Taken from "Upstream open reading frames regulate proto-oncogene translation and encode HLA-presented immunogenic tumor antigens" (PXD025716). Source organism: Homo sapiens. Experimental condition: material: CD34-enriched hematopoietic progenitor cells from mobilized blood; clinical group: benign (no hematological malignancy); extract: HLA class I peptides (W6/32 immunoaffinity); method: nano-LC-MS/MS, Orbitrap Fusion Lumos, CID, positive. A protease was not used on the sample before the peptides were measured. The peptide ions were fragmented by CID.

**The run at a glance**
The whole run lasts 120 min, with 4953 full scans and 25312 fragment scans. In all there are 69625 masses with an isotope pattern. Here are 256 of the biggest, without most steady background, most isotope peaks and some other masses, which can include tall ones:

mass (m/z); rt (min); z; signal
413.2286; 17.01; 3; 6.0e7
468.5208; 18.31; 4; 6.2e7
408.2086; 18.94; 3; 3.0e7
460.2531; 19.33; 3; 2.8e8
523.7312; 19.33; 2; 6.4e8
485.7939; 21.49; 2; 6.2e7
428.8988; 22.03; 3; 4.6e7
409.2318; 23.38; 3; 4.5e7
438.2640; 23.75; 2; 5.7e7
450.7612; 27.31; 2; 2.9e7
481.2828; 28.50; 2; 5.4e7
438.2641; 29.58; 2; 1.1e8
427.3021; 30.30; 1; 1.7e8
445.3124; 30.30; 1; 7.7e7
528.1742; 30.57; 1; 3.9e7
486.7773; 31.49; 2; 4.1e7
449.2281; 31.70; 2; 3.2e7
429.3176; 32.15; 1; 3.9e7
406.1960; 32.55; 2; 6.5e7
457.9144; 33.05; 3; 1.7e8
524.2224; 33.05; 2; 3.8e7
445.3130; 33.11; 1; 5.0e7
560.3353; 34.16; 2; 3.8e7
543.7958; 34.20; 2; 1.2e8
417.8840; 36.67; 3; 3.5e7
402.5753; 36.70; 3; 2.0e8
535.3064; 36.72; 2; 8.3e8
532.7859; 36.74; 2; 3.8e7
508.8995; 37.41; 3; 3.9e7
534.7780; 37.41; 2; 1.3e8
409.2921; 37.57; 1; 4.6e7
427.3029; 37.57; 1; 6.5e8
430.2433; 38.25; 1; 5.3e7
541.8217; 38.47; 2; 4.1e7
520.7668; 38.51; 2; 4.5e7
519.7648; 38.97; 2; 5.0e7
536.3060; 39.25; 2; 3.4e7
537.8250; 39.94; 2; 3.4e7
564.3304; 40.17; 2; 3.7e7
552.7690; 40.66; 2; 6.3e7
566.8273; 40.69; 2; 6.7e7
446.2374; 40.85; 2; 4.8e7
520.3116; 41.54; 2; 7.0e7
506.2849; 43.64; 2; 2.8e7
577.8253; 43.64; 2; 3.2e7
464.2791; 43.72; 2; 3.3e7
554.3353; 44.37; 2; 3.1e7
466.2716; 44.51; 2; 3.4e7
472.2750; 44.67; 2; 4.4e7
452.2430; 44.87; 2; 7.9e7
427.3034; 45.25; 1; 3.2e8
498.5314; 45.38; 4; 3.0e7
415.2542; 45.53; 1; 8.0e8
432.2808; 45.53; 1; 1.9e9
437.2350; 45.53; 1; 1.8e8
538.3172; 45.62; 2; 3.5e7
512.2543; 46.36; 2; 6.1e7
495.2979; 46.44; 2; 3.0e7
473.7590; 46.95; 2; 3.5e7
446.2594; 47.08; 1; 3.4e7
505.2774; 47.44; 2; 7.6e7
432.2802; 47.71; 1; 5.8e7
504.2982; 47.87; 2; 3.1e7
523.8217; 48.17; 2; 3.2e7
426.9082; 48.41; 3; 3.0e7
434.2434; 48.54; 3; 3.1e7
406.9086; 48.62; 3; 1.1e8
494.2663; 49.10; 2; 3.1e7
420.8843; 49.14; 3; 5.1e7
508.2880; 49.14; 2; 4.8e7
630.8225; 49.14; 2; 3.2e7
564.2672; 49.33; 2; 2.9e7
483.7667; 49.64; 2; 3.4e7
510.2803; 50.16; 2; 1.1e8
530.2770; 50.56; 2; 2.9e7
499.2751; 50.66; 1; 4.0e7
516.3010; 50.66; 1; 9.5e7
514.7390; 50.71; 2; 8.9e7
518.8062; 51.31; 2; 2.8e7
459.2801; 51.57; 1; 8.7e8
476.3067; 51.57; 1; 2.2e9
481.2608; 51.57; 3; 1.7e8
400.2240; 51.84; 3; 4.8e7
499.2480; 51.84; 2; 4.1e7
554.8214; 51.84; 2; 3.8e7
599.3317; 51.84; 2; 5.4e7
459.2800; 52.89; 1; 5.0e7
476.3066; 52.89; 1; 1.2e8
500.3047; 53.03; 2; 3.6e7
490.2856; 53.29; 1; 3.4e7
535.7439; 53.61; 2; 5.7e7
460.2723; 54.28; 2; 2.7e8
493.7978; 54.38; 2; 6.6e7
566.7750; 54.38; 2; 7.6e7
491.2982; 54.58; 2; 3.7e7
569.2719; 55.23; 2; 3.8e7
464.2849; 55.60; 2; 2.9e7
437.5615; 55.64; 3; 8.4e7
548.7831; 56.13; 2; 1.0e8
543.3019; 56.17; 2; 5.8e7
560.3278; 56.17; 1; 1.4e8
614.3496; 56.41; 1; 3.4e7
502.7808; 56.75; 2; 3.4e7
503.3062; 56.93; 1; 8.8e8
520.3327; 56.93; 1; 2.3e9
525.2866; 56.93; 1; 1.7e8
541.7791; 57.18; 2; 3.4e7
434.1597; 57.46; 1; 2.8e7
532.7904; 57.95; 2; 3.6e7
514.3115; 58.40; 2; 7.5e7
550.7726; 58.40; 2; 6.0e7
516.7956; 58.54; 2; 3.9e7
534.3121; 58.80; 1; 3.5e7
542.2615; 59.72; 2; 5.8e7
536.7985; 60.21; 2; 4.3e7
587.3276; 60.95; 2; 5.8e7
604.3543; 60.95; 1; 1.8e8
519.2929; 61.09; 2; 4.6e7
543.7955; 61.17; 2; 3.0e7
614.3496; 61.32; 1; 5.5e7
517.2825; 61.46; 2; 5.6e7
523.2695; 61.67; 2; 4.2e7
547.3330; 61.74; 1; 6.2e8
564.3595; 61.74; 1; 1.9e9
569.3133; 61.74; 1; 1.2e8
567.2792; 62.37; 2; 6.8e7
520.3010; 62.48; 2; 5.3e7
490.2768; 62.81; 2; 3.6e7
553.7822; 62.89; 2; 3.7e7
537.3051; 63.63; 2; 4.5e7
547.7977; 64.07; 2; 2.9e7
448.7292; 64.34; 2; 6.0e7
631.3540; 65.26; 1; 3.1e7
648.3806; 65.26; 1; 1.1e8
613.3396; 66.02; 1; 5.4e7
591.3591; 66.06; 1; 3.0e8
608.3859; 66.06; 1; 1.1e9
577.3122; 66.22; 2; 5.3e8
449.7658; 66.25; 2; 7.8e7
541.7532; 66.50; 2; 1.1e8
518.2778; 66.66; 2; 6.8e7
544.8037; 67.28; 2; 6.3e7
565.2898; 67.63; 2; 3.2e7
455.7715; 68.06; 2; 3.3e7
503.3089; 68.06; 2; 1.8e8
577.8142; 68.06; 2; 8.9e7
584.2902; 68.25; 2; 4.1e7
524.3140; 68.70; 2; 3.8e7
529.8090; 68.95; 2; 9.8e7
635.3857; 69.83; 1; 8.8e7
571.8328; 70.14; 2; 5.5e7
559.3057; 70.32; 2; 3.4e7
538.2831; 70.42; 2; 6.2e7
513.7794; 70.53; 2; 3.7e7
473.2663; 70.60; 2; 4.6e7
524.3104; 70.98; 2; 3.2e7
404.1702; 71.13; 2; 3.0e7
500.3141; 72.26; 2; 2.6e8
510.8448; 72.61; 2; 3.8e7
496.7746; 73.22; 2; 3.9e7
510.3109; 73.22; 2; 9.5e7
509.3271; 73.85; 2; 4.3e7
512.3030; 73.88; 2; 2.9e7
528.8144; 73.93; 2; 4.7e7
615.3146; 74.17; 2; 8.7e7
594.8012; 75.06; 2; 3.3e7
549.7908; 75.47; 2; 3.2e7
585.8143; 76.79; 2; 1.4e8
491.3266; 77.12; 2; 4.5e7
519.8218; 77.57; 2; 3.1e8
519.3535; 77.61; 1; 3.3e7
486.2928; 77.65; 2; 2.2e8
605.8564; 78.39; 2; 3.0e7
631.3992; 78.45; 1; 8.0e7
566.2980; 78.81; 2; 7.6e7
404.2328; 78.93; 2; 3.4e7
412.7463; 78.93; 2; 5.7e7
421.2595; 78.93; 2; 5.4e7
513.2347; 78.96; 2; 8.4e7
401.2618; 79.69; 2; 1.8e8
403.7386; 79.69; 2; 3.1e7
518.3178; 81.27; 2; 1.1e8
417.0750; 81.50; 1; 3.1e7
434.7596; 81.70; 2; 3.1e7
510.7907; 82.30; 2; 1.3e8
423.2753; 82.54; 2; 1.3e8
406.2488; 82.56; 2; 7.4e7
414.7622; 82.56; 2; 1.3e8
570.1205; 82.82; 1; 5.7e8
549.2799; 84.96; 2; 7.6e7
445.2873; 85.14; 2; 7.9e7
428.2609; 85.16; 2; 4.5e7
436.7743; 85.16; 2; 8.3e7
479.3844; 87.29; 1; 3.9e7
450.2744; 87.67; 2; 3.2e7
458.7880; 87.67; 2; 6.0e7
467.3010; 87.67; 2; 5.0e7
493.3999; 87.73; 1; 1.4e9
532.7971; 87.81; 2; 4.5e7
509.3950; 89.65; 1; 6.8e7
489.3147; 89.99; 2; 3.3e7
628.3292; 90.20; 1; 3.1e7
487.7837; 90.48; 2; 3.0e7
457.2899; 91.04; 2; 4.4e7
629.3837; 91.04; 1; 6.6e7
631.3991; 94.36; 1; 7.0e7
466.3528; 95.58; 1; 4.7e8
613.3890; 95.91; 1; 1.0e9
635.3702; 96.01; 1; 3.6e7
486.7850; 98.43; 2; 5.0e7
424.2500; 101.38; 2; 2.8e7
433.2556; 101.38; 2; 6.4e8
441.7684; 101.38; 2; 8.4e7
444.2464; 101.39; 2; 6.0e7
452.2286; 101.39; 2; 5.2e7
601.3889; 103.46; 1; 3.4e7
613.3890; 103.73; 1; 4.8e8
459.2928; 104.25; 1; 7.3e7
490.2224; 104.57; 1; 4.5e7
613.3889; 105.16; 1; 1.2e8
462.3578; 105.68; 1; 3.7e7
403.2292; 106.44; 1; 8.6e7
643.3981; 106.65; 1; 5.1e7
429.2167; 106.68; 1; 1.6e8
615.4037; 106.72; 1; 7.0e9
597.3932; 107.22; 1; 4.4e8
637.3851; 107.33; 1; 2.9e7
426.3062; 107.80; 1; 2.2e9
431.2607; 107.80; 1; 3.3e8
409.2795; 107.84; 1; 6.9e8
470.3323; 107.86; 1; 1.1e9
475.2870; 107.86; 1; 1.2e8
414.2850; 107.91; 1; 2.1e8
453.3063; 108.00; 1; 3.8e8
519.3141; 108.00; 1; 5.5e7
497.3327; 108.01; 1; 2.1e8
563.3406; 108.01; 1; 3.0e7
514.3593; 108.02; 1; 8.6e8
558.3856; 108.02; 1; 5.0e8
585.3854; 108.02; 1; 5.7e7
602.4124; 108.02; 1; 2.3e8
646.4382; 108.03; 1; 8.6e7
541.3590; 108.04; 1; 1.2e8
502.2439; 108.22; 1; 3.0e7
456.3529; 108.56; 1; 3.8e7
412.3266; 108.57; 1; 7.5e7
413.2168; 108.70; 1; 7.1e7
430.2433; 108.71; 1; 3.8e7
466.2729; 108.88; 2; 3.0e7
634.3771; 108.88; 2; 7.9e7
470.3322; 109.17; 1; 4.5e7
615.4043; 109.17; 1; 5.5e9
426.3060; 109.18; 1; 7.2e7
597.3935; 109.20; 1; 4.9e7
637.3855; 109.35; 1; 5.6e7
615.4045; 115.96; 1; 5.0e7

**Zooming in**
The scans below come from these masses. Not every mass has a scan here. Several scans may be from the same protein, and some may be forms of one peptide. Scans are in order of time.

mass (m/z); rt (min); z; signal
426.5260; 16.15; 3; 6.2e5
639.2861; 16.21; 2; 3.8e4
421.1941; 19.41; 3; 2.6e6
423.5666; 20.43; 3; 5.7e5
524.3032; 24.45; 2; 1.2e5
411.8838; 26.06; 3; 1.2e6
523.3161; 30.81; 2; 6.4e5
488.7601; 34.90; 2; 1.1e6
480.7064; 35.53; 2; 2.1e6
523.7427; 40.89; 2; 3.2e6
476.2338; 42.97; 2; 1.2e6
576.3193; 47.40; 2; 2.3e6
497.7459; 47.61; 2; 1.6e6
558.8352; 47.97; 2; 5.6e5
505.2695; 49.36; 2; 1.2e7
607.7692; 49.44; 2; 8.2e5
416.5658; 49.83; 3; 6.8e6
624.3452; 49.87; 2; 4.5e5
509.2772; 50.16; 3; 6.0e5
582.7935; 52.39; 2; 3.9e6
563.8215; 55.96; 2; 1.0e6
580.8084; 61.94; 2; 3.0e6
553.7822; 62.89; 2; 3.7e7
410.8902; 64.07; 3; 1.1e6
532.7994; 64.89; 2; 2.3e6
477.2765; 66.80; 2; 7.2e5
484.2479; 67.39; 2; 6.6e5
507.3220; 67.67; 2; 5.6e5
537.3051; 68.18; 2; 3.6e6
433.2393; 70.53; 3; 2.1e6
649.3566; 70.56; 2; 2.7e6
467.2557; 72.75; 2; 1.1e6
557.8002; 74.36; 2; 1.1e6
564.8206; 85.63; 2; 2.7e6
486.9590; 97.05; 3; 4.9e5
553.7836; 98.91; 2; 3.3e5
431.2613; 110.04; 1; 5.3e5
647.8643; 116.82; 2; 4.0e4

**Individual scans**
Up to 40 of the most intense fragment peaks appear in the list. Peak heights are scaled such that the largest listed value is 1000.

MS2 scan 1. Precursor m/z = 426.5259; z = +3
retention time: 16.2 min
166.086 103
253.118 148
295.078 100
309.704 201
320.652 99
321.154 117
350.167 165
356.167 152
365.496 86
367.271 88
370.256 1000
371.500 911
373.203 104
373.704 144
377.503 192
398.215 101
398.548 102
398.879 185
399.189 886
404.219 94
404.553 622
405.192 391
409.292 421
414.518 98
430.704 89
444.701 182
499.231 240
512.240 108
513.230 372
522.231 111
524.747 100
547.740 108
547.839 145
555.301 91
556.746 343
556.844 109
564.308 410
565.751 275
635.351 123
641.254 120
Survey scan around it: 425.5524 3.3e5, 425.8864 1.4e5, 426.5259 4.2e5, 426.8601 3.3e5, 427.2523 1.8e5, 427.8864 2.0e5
Annotation:
166.086 y1 +F
253.118 y2 +S
444.701 b6++
513.230 b7++ +H
556.746 b8++ +S
547.740 b8-H2O++
405.192 prec-CH4SO+++
Top candidate: HRFYM[Oxidation]HHSF (probable, 90%)
From: Cyclin-T2 (CCNT2, O60583)

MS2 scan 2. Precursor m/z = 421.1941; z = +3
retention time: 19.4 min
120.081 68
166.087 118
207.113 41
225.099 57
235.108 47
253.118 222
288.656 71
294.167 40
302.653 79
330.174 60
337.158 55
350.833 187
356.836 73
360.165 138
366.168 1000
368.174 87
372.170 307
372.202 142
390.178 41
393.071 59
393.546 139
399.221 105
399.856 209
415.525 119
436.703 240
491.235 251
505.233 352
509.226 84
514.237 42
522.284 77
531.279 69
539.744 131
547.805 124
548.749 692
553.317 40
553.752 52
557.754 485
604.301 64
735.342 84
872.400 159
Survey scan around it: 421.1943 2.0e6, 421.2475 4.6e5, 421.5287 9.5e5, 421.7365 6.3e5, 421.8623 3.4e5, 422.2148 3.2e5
Against scan 1, the neutral mass is about 16.00 Da lighter. The peaks in common include scan 1's y1 and y2. Shifted by that mass, divided by the ion's charge: that scan's b6++ to 436.703, b7++ to 505.233, b8++ to 548.749.
Annotation:
166.087 y1 +F
253.118 y2 +S
390.178 y3 +H
294.167 b2 +HR
604.301 b4 +FY
302.653 b4++
735.342 b5 +M
368.174 b5++
872.400 b6 +H
436.703 b6++
505.233 b7++ +H
548.749 b8++ +S
235.108 y2-H2O
372.170 y3-H2O
509.226 y4-H2O
553.752 y8-H2O++
539.744 b8-H2O++
225.099 internal HS
120.081 Imm-F
Top candidate: HRFYMHHSF (secure, 99%)
From: Cyclin-T2 (CCNT2, O60583)

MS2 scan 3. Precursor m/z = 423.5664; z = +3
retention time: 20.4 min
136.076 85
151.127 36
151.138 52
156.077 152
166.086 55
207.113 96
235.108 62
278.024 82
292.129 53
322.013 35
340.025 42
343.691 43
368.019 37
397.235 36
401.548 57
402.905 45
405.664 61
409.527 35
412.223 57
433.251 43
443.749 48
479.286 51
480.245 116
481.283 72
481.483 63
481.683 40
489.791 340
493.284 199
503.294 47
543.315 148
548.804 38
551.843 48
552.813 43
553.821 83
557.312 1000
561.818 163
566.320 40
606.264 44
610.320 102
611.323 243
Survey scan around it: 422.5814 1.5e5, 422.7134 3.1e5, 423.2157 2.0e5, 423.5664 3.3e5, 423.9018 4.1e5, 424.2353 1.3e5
Annotation:
156.077 y1 +H
343.691 b5++
443.749 b7++ +TV
493.284 b8++ +V
557.312 b9++ +Q
548.804 b9-NH3++
Top candidate: RRFPETVVQH (probable, 90%)
From: Integrator complex subunit 10 (INTS10, Q9NVR2)

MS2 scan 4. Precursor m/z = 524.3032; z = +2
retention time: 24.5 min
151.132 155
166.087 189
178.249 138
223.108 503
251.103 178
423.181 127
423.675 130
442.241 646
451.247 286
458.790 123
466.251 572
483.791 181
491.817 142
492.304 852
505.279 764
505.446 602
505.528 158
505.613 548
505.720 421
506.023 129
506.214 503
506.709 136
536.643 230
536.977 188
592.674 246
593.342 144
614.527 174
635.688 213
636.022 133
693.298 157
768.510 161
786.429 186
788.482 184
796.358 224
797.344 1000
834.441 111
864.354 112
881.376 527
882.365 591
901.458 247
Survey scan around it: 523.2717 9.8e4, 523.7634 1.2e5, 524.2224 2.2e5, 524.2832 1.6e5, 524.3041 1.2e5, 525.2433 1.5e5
Annotation:
768.510 b7
492.304 prec-CH4SO++
Top candidate: GRITKVLNM[Oxidation] (uncertain, 60%)
From: Structural maintenance of chromosomes protein 2 (SMC2, O95347), if the peptide is right

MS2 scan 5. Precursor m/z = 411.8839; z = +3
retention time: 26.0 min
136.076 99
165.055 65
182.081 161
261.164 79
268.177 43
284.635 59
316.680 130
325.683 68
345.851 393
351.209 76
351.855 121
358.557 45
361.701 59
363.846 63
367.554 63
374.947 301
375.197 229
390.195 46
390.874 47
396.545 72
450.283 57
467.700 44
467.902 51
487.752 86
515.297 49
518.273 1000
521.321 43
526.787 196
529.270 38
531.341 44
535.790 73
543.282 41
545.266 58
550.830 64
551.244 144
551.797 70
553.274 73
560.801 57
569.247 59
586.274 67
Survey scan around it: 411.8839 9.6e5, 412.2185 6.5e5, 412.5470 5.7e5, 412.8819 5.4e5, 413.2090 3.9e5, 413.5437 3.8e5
Annotation:
182.081 y1 +Y
553.274 y8++
526.787 b8++
268.177 b2-NH3
518.273 b8-NH3++
136.076 Imm-Y
Top candidate: KRYGYRLDY (probable, 90%)
From: Ribosome biogenesis protein NSA2 homolog (NSA2, O95478)

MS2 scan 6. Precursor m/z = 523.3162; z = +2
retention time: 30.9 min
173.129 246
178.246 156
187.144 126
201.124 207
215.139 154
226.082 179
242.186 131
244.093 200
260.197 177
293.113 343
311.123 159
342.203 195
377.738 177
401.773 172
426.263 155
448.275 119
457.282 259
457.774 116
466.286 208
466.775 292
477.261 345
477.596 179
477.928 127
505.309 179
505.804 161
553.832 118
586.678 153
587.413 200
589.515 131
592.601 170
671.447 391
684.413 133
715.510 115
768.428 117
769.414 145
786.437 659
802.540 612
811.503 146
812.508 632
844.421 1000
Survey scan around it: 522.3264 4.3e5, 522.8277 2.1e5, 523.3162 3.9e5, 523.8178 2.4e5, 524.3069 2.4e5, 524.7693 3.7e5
Annotation:
260.197 y2 +KL
587.413 y5 +TIL
715.510 y6 +K
802.540 y7 +S
401.773 y7++
244.093 b2 +NE
786.437 b7
457.774 b8++ +K
242.186 y2-H2O
226.082 b2-H2O
768.428 b7-H2O
769.414 b7-NH3
Top candidate: NESKTILKL (secure, 99%)
From: Serine/threonine-protein kinase PRP4 homolog (PRP4K, Q13523)

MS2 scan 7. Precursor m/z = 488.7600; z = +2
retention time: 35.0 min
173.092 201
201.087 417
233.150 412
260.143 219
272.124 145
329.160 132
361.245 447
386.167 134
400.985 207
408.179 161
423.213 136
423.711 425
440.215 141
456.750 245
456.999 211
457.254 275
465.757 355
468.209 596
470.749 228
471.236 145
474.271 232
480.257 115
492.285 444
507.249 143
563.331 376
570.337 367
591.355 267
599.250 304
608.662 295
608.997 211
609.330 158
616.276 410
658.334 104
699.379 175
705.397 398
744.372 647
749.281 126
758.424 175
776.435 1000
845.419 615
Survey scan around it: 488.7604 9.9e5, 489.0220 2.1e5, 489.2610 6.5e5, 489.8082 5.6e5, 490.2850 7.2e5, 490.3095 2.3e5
Annotation:
233.150 y2 +TL
361.245 y3 +K
492.285 y4 +M
591.355 y5 +V
705.397 y6 +N
776.435 y7 +A
201.087 b2 +AE
272.124 b3 +A
386.167 b4 +N
616.276 b6 +VM
744.372 b7 +K
845.419 b8 +T
423.213 b8++
474.271 y4-H2O
758.424 y7-H2O
468.209 b5-NH3
599.250 b6-NH3
173.092 a2
260.143 internal MK
Top candidate: AEANVMKTL (secure, 99%)
From: Tyrosine-protein kinase HCK (HCK, P08631)

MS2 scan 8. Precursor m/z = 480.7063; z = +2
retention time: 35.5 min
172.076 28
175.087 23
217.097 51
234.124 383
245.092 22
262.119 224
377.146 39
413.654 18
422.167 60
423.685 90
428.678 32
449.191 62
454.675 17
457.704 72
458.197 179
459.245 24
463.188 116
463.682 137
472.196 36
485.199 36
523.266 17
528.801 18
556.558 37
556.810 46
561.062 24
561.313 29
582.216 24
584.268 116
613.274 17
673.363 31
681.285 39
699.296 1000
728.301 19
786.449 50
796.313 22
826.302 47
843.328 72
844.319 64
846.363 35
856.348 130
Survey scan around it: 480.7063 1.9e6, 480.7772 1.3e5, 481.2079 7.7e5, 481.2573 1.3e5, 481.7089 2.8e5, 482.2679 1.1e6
Annotation:
485.199 y4
584.268 y5 +V
699.296 y6 +D
846.363 y7 +F
423.685 y7++
262.119 b2 +NF
377.146 b3 +D
613.274 b5 +VH
728.301 b6 +D
843.328 b7 +D
422.167 b7++
681.285 y6-H2O
245.092 b2-NH3
826.302 b7-NH3
413.654 b7-NH3++
234.124 a2
472.196 prec-NH3++
Top candidate: NFDVHDDV (secure, 99%)
From: Protein FAM50A (FAM50A, Q14320)

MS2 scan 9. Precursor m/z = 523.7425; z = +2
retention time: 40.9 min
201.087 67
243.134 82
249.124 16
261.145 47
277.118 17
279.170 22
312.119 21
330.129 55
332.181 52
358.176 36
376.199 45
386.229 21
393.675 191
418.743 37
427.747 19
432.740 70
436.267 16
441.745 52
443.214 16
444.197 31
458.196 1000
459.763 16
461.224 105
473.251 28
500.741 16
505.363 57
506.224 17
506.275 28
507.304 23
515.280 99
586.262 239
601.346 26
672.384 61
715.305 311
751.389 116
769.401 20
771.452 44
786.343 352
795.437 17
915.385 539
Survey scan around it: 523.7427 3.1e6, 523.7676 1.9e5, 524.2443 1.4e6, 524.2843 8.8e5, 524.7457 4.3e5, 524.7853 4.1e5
Annotation:
261.145 y2 +EL
332.181 y3 +A
461.224 y4 +E
586.262 b5
715.305 b6 +E
786.343 b7 +A
393.675 b7++
915.385 b8 +E
458.196 b8++
243.134 y2-H2O
443.214 y4-H2O
201.087 internal EA
312.119 internal EAE-H2O
330.129 internal EAE
Top candidate: HYDAVEAEL (secure, 99%)
From: Protein FAM50A (FAM50A, Q14320) (or a close relative)

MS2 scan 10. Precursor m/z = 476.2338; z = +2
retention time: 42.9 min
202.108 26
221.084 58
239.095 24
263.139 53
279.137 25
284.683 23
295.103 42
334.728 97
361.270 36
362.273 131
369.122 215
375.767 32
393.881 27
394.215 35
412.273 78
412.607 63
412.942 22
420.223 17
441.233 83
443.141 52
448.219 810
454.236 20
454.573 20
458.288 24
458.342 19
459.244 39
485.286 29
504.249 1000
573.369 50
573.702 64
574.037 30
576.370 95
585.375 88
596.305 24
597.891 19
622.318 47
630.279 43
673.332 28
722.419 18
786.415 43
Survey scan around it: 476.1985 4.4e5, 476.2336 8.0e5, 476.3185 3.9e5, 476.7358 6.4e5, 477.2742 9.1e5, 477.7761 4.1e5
Annotation:
279.137 y2 +LM[Oxidation]
504.249 y4 +PQ
263.139 b2 +VY
448.219 b4 +GQ
673.332 b6 +PQ
786.415 b7 +L
420.223 a4
Top candidate: VYGQPQLM[Oxidation] (secure, 99%)
From: Clathrin heavy chain 1 (CLTC, Q00610)

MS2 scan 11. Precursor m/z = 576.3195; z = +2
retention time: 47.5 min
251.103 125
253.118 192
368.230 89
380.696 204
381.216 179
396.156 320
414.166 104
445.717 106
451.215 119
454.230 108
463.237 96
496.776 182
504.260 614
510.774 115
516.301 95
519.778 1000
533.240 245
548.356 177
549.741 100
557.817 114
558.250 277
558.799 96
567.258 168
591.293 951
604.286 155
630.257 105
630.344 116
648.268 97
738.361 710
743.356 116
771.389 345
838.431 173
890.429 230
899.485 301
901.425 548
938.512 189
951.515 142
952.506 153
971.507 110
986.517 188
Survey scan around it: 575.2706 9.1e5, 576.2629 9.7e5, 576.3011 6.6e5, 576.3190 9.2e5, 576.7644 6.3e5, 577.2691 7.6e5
Annotation:
548.356 y4
938.512 y7 +FNE
604.286 b5
380.696 b6++ +R
454.230 b7++ +F
510.774 b8++ +I
743.356 b6-NH3
890.429 b7-NH3
445.717 b7-NH3++
Top candidate: GRFNERFIL (probable, 90%)
From: RNA cytidine acetyltransferase (NAT10, Q9H0A0)

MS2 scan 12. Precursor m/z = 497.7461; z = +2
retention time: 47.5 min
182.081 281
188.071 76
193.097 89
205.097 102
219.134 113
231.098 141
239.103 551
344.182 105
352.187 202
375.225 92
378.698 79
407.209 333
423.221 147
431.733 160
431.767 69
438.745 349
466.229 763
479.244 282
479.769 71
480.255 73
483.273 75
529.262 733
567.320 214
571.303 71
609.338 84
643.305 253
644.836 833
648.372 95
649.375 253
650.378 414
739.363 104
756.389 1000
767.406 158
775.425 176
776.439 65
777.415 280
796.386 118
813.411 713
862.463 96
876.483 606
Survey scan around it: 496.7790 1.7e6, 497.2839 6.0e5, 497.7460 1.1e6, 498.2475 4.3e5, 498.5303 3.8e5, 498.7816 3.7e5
Annotation:
182.081 y1 +Y
239.103 y2 +G
352.187 y3 +I
466.229 y4 +N
529.262 b5
643.305 b6 +N
756.389 b7 +I
813.411 b8 +G
739.363 b7-NH3
796.386 b8-NH3
231.098 internal ET
Top candidate: QETAVNIGY (favoured, 70%); alternatively DDKGNIIGY (outside chance, 25%)
Different peptides fit this precursor.
From: Phospholipid-transporting ATPase ID (ATP8B2, P98198), if the peptide is right

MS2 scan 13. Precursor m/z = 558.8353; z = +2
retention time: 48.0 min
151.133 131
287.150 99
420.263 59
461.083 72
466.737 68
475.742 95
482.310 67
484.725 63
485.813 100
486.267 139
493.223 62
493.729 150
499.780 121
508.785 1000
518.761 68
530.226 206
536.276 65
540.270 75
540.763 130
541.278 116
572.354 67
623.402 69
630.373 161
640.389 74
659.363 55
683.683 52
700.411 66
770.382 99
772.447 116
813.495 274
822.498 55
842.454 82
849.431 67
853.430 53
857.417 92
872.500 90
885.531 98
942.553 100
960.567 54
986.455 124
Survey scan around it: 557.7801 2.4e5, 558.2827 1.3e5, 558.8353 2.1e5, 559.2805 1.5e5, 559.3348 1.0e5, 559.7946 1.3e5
Annotation:
572.354 y5
700.411 y6 +Q
813.495 y7 +L
659.363 b5
772.447 b6 +I
885.531 b7 +I
942.553 b8 +G
287.150 b2-NH3
Top candidate: FRLQNIIGR (secure, 99%)
From: F-box only protein 5 (FBXO5, Q9UKT4)

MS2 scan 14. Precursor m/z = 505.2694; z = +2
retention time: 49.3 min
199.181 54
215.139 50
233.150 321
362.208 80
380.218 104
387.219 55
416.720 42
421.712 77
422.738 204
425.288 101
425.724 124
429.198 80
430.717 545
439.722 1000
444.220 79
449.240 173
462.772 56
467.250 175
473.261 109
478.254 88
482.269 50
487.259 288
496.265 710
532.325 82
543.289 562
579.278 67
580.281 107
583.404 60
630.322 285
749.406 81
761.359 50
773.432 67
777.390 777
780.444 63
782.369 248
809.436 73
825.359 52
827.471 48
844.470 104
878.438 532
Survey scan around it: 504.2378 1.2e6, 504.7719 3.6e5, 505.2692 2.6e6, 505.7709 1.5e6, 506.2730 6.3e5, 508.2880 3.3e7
Annotation:
233.150 y2 +TL
380.218 y3 +F
467.250 y4 +S
444.220 b4
543.289 b5 +V
630.322 b6 +S
777.390 b7 +F
878.438 b8 +T
439.722 b8++
215.139 y2-H2O
362.208 y3-H2O
449.240 y4-H2O
430.717 b8-H2O++
496.265 prec-H2O++
Top candidate: GRTEVSFTL (secure, 99%)
From: General transcription factor IIF subunit 2 (GTF2F2, P13984)

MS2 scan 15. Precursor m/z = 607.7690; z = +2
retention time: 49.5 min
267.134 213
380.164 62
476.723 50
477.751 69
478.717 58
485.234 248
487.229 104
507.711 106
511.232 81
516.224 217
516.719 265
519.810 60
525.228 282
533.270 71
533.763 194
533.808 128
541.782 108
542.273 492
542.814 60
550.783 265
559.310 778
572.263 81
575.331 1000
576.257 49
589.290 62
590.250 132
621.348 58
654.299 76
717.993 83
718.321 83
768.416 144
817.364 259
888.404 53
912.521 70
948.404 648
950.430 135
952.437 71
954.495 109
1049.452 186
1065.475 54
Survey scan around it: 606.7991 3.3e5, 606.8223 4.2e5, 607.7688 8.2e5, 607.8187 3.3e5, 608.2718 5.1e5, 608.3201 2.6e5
Annotation:
267.134 y2 +TF
888.404 y7
654.299 b5
817.364 b6 +Y
948.404 b7 +M
1049.452 b8 +T
525.228 b8++
380.164 y3-H2O
516.224 b8-H2O++
516.719 b8-NH3++
Top candidate: YYRGNYMTF (secure, 99%)
From: ATP-binding cassette sub-family F member 1 (ABCF1, Q8NE71)

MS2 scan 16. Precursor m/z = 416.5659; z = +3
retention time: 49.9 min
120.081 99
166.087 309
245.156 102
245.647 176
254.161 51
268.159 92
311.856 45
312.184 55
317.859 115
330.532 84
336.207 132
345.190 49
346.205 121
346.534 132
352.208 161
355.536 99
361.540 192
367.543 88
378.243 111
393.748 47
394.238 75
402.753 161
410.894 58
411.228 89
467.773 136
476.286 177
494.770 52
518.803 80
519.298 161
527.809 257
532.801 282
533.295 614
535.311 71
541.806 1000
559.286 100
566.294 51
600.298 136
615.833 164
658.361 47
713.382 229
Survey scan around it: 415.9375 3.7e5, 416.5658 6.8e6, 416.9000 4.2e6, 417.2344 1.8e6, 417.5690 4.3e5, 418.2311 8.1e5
Annotation:
166.087 y1 +F
600.298 y4 +RFM
713.382 y5 +L
535.311 b4
268.159 b4++
402.753 b6++ +LR
476.286 b7++ +F
541.806 b8++ +M
393.748 b6-H2O++
394.238 b6-NH3++
467.773 b7-NH3++
532.801 b8-H2O++
533.295 b8-NH3++
410.894 prec-NH3+++
120.081 Imm-F
Top candidate: QRIHLRFMF (secure, 99%)
From: Dedicator of cytokinesis protein 2 (DOCK2, Q92608)

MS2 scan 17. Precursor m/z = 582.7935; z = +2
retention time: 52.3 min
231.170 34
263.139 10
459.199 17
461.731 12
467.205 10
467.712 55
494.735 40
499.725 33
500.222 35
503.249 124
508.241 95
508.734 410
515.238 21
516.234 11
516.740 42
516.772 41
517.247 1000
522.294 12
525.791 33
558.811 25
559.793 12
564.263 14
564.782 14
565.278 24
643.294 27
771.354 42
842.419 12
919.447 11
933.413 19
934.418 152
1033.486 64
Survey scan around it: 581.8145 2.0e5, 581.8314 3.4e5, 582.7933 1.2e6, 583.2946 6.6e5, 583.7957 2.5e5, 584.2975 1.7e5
Annotation:
231.170 y2 +VI
522.294 y4 +QY
515.238 b4
643.294 b5 +Q
771.354 b6 +Q
934.418 b7 +Y
467.712 b7++
1033.486 b8 +V
517.247 b8++
459.199 b7-NH3++
508.241 b8-H2O++
508.734 b8-NH3++
263.139 internal YV
Top candidate: GRWDQQYVI (secure, 99%)
From: Fanconi anemia group I protein (FANCI, Q9NVI1)

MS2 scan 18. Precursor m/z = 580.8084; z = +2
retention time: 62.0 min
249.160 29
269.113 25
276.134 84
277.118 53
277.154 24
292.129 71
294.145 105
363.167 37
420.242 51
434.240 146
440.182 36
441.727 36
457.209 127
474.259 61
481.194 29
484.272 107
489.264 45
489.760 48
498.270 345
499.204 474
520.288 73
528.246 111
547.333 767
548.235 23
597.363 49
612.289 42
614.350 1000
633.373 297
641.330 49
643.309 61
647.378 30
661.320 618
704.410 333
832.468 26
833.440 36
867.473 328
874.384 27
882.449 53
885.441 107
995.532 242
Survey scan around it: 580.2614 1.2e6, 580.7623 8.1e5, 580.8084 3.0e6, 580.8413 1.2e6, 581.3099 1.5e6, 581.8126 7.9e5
Annotation:
294.145 y2 +QF
457.209 y3 +Y
528.246 y4 +A
641.330 y5 +I
520.288 b4
633.373 b5 +I
704.410 b6 +A
867.473 b7 +Y
434.240 b7++
995.532 b8 +Q
498.270 b8++
276.134 y2-H2O
277.118 y2-NH3
440.182 y3-NH3
489.264 b8-H2O++
489.760 b8-NH3++
363.167 internal AYQ
Top candidate: SRLYIAYQF (secure, 99%)
From: Structural maintenance of chromosomes protein 2 (SMC2, O95347)

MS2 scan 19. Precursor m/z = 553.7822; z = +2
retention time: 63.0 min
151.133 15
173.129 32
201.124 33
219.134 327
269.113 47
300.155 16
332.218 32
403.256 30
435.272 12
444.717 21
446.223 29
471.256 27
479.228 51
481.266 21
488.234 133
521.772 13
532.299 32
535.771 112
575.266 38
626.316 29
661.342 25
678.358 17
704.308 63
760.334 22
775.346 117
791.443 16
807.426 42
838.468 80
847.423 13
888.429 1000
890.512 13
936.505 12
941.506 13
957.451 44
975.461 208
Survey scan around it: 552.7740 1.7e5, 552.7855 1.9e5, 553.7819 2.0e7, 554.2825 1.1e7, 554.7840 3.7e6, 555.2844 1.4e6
Annotation:
219.134 y2 +SL
332.218 y3 +I
403.256 y4 +A
532.299 y5 +E
661.342 y6 +E
847.423 y7 +W
446.223 b3 +KMW
575.266 b4 +E
704.308 b5 +E
775.346 b6 +A
888.429 b7 +I
444.717 b7++
975.461 b8 +S
488.234 b8++
201.124 y2-H2O
957.451 b8-H2O
479.228 b8-H2O++
Top candidate: KMWEEAISL (secure, 99%)
From: Dedicator of cytokinesis protein 2 (DOCK2, Q92608)

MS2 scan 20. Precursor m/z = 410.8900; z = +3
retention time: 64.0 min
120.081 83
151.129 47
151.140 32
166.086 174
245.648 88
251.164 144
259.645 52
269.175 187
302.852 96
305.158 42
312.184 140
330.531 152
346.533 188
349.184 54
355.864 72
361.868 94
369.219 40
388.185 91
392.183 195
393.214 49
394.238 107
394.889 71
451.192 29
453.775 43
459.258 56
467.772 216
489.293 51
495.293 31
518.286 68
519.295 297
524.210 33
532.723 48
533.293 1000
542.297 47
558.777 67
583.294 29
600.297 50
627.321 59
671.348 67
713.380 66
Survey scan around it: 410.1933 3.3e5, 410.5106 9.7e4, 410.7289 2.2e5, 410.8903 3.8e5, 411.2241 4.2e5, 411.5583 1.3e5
Compared with scan 16, this peptide measures about 17.03 Da lighter. Shared peaks include scan 16's y1, y4 and y5. Moved by the same mass, divided by the ion's charge: scan 16's b4 to 518.286, b4++ to 259.645, b6++ to 394.238, b7++ to 467.772, b8++ to 533.293.
Annotation:
166.086 y1 +F
600.297 y4 +RFM
713.380 y5 +L
518.286 b4
259.645 b4++
394.238 b6++ +LR
467.772 b7++ +F
533.293 b8++ +M
459.258 b7-NH3++
120.081 Imm-F
Top candidate: [Gln->pyro-Glu]-QRIHLRFMF (secure, 99%)
From: Dedicator of cytokinesis protein 2 (DOCK2, Q92608)

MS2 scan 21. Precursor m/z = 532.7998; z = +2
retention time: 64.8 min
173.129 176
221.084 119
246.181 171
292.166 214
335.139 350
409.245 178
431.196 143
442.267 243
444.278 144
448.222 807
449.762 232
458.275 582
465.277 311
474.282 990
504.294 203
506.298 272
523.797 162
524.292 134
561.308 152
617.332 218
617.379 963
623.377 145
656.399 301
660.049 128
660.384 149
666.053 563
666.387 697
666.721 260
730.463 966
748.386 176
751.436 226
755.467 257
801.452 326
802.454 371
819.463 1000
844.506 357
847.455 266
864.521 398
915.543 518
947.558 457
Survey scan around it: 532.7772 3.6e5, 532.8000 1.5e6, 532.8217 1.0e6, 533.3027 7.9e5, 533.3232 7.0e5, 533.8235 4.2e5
Annotation:
335.139 y3 +NAM
448.222 y4 +I
561.308 y5 +I
504.294 b4
617.379 b5 +I
730.463 b6 +I
844.506 b7 +N
915.543 b8 +A
458.275 b8++
431.196 y4-NH3
449.762 b8-NH3++
523.797 prec-H2O++
524.292 prec-NH3++
Top candidate: SRFLIINAM (secure, 99%)
From: Bifunctional apoptosis regulator (BFAR, Q9NZS9)
Probably co-isolated: SLLQTLYKV/2 at m/z 532.82, with y2 246.181, y3 409.245, b4 442.267, y5 623.377, b6 656.399, y6 751.436, b7 819.463, y7 864.521, b8 947.558

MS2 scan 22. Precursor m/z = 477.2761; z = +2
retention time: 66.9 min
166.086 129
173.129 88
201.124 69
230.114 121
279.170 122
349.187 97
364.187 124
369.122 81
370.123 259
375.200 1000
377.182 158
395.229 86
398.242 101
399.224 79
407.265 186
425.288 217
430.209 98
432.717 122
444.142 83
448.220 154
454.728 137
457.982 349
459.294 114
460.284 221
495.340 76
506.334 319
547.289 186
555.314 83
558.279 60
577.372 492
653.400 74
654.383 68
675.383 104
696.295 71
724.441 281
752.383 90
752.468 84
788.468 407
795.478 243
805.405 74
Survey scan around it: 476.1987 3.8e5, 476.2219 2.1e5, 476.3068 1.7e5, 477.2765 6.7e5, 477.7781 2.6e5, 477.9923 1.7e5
Annotation:
166.086 y1 +F
279.170 y2 +L
407.265 y3 +K
506.334 y4 +V
577.372 y5 +A
724.441 y6 +F
795.478 y7 +A
398.242 y7++
230.114 b3 +SAA
377.182 b4 +F
448.220 b5 +A
547.289 b6 +V
675.383 b7 +K
788.468 b8 +L
430.209 b5-H2O
349.187 a4
Top candidate: SAAFAVKLF (secure, 99%)
From: eIF5-mimic protein 2 (BZW1, Q7L1Q6)

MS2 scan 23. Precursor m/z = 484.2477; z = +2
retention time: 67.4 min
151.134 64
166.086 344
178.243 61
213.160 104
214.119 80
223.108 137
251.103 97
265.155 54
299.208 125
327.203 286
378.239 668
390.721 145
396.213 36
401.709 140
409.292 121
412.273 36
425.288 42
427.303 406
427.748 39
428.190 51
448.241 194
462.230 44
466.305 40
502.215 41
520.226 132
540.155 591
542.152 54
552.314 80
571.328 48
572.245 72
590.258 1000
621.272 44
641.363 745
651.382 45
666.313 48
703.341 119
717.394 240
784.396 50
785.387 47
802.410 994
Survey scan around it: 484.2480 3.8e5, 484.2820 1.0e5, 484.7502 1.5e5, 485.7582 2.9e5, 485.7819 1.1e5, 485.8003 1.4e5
Annotation:
166.086 y1 +F
265.155 y2 +V
378.239 y3 +L
717.394 y7
251.103 b2 +SY
590.258 b6
703.341 b7 +L
802.410 b8 +V
572.245 b6-H2O
784.396 b8-H2O
785.387 b8-NH3
223.108 a2
213.160 internal LV
552.314 internal PGGQLV
Top candidate: SYPGGQLVF (secure, 99%)
From: Transcription factor Sp2 (SP2, Q02086)
Probably co-isolated: GGVLPNIQAV/2 at m/z 484.28, with b3 214.119, b4 327.203, y6 641.363, b7 651.382

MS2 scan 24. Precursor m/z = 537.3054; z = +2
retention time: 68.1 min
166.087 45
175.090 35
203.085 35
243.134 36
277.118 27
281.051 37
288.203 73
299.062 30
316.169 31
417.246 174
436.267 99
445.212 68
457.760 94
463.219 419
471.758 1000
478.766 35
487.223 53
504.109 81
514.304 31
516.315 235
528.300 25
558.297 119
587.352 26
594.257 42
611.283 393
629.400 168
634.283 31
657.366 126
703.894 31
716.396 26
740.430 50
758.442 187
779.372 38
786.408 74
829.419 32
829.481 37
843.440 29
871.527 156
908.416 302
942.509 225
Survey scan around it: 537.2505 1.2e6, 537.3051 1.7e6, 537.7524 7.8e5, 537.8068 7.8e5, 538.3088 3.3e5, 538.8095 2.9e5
Annotation:
288.203 y2 +RL
417.246 y3 +E
516.315 y4 +V
629.400 y5 +L
758.442 y6 +E
871.527 y7 +I
436.267 y7++
203.085 b2 +AM
316.169 b3 +I
445.212 b4 +E
558.297 b5 +L
657.366 b6 +V
786.408 b7 +E
942.509 b8 +R
471.758 b8++
740.430 y6-H2O
175.090 a2
528.300 prec-H2O++
243.134 internal IE
Top candidate: AMIELVERL (secure, 99%)
From: Tripartite motif-containing protein 44 (TRIM44, Q96DX7)
Probably co-isolated: YYLGNPAEF/2 at m/z 537.25, with y1 166.087, y4 463.219, b5 611.283, y6 634.283, b7 779.372, b8 908.416

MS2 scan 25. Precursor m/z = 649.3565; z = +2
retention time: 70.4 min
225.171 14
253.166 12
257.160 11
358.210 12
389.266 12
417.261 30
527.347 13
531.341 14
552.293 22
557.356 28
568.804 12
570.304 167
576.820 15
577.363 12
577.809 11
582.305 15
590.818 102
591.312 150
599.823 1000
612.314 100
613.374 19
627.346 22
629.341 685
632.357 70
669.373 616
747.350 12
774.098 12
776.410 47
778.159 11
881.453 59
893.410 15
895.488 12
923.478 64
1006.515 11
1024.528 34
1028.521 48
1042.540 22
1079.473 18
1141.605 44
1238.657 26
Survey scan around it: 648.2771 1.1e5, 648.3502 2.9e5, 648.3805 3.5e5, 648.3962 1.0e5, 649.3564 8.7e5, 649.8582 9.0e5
Annotation:
669.373 y5
881.453 y7 +PD
1028.521 y8 +F
1141.605 y9 +L
417.261 b3 +RLF
629.341 b5 +PD
776.410 b6 +F
923.478 b7 +F
1024.528 b8 +T
590.818 b9++ +R
257.160 y2-NH3
358.210 y3-NH3
253.166 b2-NH3
612.314 b5-NH3
1006.515 b8-H2O
582.305 b9-NH3++
389.266 a3
895.488 a7
552.293 internal FFTR
Top candidate: RLFPDFFTRV (secure, 99%)
From: Myeloblastin (PRTN3, P24158)

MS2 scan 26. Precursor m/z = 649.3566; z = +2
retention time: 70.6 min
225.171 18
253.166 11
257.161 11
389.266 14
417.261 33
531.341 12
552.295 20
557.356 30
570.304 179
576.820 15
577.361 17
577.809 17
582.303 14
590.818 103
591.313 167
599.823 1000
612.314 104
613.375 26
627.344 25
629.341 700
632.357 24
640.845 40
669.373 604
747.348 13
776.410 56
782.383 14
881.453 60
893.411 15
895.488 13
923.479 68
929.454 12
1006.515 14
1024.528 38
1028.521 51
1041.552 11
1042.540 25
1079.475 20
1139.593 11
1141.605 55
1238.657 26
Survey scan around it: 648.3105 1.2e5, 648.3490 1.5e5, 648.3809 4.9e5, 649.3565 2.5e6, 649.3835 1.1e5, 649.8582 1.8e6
The same precursor as scan 25 and at about the same time. The peaks in common include that scan's b6, b7, b8, b9++, y5, y7, y8 and y9.
Annotation:
669.373 y5
881.453 y7 +PD
1028.521 y8 +F
1141.605 y9 +L
417.261 b3 +RLF
629.341 b5 +PD
776.410 b6 +F
923.479 b7 +F
1024.528 b8 +T
590.818 b9++ +R
257.161 y2-NH3
253.166 b2-NH3
612.314 b5-NH3
1006.515 b8-H2O
582.303 b9-NH3++
389.266 a3
895.488 a7
640.845 prec-NH3++
552.295 internal FFTR
Top candidate: RLFPDFFTRV (secure, 99%)
From: Myeloblastin (PRTN3, P24158)

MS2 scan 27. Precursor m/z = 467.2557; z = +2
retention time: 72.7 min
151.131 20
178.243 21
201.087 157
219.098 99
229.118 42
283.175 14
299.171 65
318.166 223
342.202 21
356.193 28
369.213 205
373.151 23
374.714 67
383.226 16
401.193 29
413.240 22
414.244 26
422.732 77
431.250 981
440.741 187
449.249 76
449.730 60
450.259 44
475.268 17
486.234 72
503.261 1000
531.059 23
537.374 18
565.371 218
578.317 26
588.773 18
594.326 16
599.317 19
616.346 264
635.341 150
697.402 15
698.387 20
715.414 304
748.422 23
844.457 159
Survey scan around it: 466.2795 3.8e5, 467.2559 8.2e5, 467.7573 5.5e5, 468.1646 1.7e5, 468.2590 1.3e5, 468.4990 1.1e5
Annotation:
219.098 y2 +EA
318.166 y3 +V
431.250 y4 +L
578.317 y5 +F
635.341 y6 +G
299.171 b3 +GLQ
356.193 b4 +G
503.261 b5 +F
616.346 b6 +L
715.414 b7 +V
844.457 b8 +E
201.087 y2-H2O
413.240 y4-H2O
486.234 b5-NH3
599.317 b6-NH3
697.402 b7-H2O
698.387 b7-NH3
475.268 a5
229.118 internal VE
342.202 internal LVE
Top candidate: GLQGFLVEA (secure, 98%)
From: E3 ubiquitin-protein ligase RNF167 (RNF167, Q9H6Y7)

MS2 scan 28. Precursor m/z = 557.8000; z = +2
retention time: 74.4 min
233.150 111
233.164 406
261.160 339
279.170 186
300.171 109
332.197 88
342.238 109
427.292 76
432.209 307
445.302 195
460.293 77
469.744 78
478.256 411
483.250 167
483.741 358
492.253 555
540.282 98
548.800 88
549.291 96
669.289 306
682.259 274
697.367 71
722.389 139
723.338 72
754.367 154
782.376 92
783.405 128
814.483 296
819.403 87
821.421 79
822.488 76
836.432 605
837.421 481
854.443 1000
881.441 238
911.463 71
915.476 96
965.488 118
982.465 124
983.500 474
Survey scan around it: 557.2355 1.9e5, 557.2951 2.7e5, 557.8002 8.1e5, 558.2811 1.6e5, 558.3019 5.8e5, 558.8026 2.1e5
Annotation:
279.170 y2 +FL
540.282 y4 +FN
783.405 y6 +KD
854.443 y7 +A
261.160 b2 +FL
332.197 b3 +A
460.293 b4 +K
722.389 b6 +DF
836.432 b7 +N
983.500 b8 +F
492.253 b8++
837.421 y7-NH3
819.403 b7-NH3
965.488 b8-H2O
483.250 b8-H2O++
483.741 b8-NH3++
233.164 a2
548.800 prec-H2O++
549.291 prec-NH3++
Top candidate: FLAKDFNFL (secure, 99%)
From: Interferon-induced GTP-binding protein Mx2 (MX2, P20592)

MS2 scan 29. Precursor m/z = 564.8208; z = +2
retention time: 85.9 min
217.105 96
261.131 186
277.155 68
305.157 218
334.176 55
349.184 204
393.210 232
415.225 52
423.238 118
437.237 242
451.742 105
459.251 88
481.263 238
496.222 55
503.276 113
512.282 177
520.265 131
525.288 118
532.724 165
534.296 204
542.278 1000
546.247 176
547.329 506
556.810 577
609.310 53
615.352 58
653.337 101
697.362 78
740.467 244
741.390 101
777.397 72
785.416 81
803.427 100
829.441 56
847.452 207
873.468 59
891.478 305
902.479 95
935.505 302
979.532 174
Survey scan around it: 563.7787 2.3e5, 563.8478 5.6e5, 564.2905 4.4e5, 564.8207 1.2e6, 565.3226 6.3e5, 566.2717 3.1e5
Annotation:
277.155 b2 +YL
979.532 b8-H2O
Top candidate: YLIDVFVFL (outside chance, 30%); alternatively YLLDVFVFL (outside chance, 30%)
The I/L forms fit the peaks equally well.
From: UDP-glucuronosyltransferase 3A1 (UGT3A1, Q6NUS8) (or a close relative), if the peptide is right

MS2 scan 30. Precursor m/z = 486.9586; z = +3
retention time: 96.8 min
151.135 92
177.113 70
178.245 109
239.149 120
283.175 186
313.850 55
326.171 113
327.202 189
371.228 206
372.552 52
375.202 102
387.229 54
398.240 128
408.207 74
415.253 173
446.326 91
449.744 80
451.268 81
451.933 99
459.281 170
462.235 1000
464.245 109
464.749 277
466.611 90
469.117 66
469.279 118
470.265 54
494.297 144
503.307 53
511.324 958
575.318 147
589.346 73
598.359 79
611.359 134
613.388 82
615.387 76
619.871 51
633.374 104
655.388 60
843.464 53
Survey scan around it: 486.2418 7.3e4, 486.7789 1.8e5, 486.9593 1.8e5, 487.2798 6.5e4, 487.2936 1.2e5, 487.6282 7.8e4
Annotation: no ion series assigned
Top candidate: unidentified
Part of the spectrum fits: GLLNISWGL/2 at m/z 486.78, with y3 375.202, b4 398.240, y4 462.235, b5 511.324, y5 575.318, b6 598.359

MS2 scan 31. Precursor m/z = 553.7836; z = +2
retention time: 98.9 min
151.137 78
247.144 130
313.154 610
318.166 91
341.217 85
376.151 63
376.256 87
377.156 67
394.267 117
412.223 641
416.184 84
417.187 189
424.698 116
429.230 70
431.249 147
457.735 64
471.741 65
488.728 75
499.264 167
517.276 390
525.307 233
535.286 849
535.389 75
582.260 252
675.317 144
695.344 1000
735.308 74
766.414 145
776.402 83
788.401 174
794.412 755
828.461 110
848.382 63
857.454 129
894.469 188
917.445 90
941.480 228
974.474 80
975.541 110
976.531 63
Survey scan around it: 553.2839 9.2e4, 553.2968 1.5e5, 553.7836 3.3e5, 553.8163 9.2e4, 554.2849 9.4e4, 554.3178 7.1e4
Annotation:
313.154 y2 +FF
412.223 y3 +V
525.307 y4 +L
582.260 b5
695.344 b6 +L
794.412 b7 +V
941.480 b8 +F
776.402 b7-H2O
766.414 a7
247.144 internal VF
Top candidate: VYSTMLVFF (probable, 95%); alternatively M[Oxidation]IFSSLVFF (outside chance, 5%)
Different peptides fit this precursor.
From: Integrator complex subunit 10 (INTS10, Q9NVR2)

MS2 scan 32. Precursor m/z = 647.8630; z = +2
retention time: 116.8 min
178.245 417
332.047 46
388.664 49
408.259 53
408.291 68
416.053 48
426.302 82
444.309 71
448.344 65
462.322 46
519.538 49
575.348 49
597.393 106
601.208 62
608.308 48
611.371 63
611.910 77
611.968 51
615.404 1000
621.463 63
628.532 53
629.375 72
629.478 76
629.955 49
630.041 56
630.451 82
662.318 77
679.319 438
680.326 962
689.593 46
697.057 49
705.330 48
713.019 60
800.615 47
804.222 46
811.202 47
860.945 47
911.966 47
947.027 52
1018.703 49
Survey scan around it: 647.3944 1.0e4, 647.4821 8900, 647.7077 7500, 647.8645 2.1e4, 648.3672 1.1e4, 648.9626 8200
Annotation: no ion series assigned
Top candidate: none found

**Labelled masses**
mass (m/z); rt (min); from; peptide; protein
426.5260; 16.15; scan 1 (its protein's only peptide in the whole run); HRFYM[Oxidation]HHSF; CCNT2 (rests on one peptide)
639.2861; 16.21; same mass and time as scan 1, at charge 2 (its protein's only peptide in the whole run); HRFYM[Oxidation]HHSF; CCNT2 (rests on one peptide)
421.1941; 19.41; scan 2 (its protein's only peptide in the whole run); HRFYMHHSF; CCNT2 (rests on one peptide)
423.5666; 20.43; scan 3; RRFPETVVQH; INTS10
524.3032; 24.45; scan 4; GRITKVLNM[Oxidation] (uncertain); SMC2, if the peptide is right
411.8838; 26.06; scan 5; KRYGYRLDY; NSA2
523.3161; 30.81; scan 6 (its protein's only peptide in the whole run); NESKTILKL; PRP4K (rests on one peptide)
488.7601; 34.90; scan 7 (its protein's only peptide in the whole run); AEANVMKTL; HCK (rests on one peptide)
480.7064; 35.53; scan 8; NFDVHDDV; FAM50A
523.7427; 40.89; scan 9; HYDAVEAEL; FAM50A (or a close relative)
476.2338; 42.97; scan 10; VYGQPQLM[Oxidation]; CLTC
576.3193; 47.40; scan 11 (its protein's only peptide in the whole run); GRFNERFIL; NAT10 (rests on one peptide)
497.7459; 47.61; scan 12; QETAVNIGY (uncertain); ATP8B2, if the peptide is right
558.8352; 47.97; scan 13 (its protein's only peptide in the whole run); FRLQNIIGR; FBXO5 (rests on one peptide)
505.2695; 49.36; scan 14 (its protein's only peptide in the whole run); GRTEVSFTL; GTF2F2 (rests on one peptide)
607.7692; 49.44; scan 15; YYRGNYMTF; ABCF1
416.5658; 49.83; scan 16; QRIHLRFMF; DOCK2
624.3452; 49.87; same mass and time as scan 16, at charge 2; QRIHLRFMF; DOCK2
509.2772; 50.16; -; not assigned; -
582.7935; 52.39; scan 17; GRWDQQYVI; FANCI
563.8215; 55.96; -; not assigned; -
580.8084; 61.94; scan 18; SRLYIAYQF; SMC2
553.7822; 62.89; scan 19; KMWEEAISL; DOCK2
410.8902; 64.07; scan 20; [Gln->pyro-Glu]-QRIHLRFMF; DOCK2
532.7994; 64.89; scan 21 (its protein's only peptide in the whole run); SRFLIINAM; BFAR (rests on one peptide)
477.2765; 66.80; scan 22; SAAFAVKLF; BZW1
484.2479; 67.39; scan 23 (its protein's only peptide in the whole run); SYPGGQLVF; SP2 (rests on one peptide)
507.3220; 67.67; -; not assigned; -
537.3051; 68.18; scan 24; AMIELVERL; TRIM44
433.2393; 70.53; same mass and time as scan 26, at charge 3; RLFPDFFTRV; PRTN3
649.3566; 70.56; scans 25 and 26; RLFPDFFTRV; PRTN3
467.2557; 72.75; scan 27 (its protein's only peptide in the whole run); GLQGFLVEA; RNF167 (rests on one peptide)
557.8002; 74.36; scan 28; FLAKDFNFL; MX2
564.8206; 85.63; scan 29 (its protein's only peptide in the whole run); YLIDVFVFL (only a guess); UGT3A1 (or a close relative), if the peptide is right (rests on one peptide)
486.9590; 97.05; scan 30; not assigned; -
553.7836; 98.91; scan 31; VYSTMLVFF; INTS10
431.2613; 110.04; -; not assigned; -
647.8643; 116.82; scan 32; not assigned; -

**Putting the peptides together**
- Scans 3 and 31: 2 peptides of Integrator complex subunit 10 (INTS10, Q9NVR2). These scans cover residues 137-146 and 311-319 of its 710 residues.
- Scans 8 and 9: 2 peptides of Protein FAM50A (FAM50A, Q14320). These scans cover residues 52-60 and 281-288 of its 339 residues. 1 of the peptides could also come from a close relative.
- Scans 16, 19 and 20: 2 peptides of Dedicator of cytokinesis protein 2 (DOCK2, Q92608). These scans cover residues 503-511 and 1292-1300 of its 1830 residues.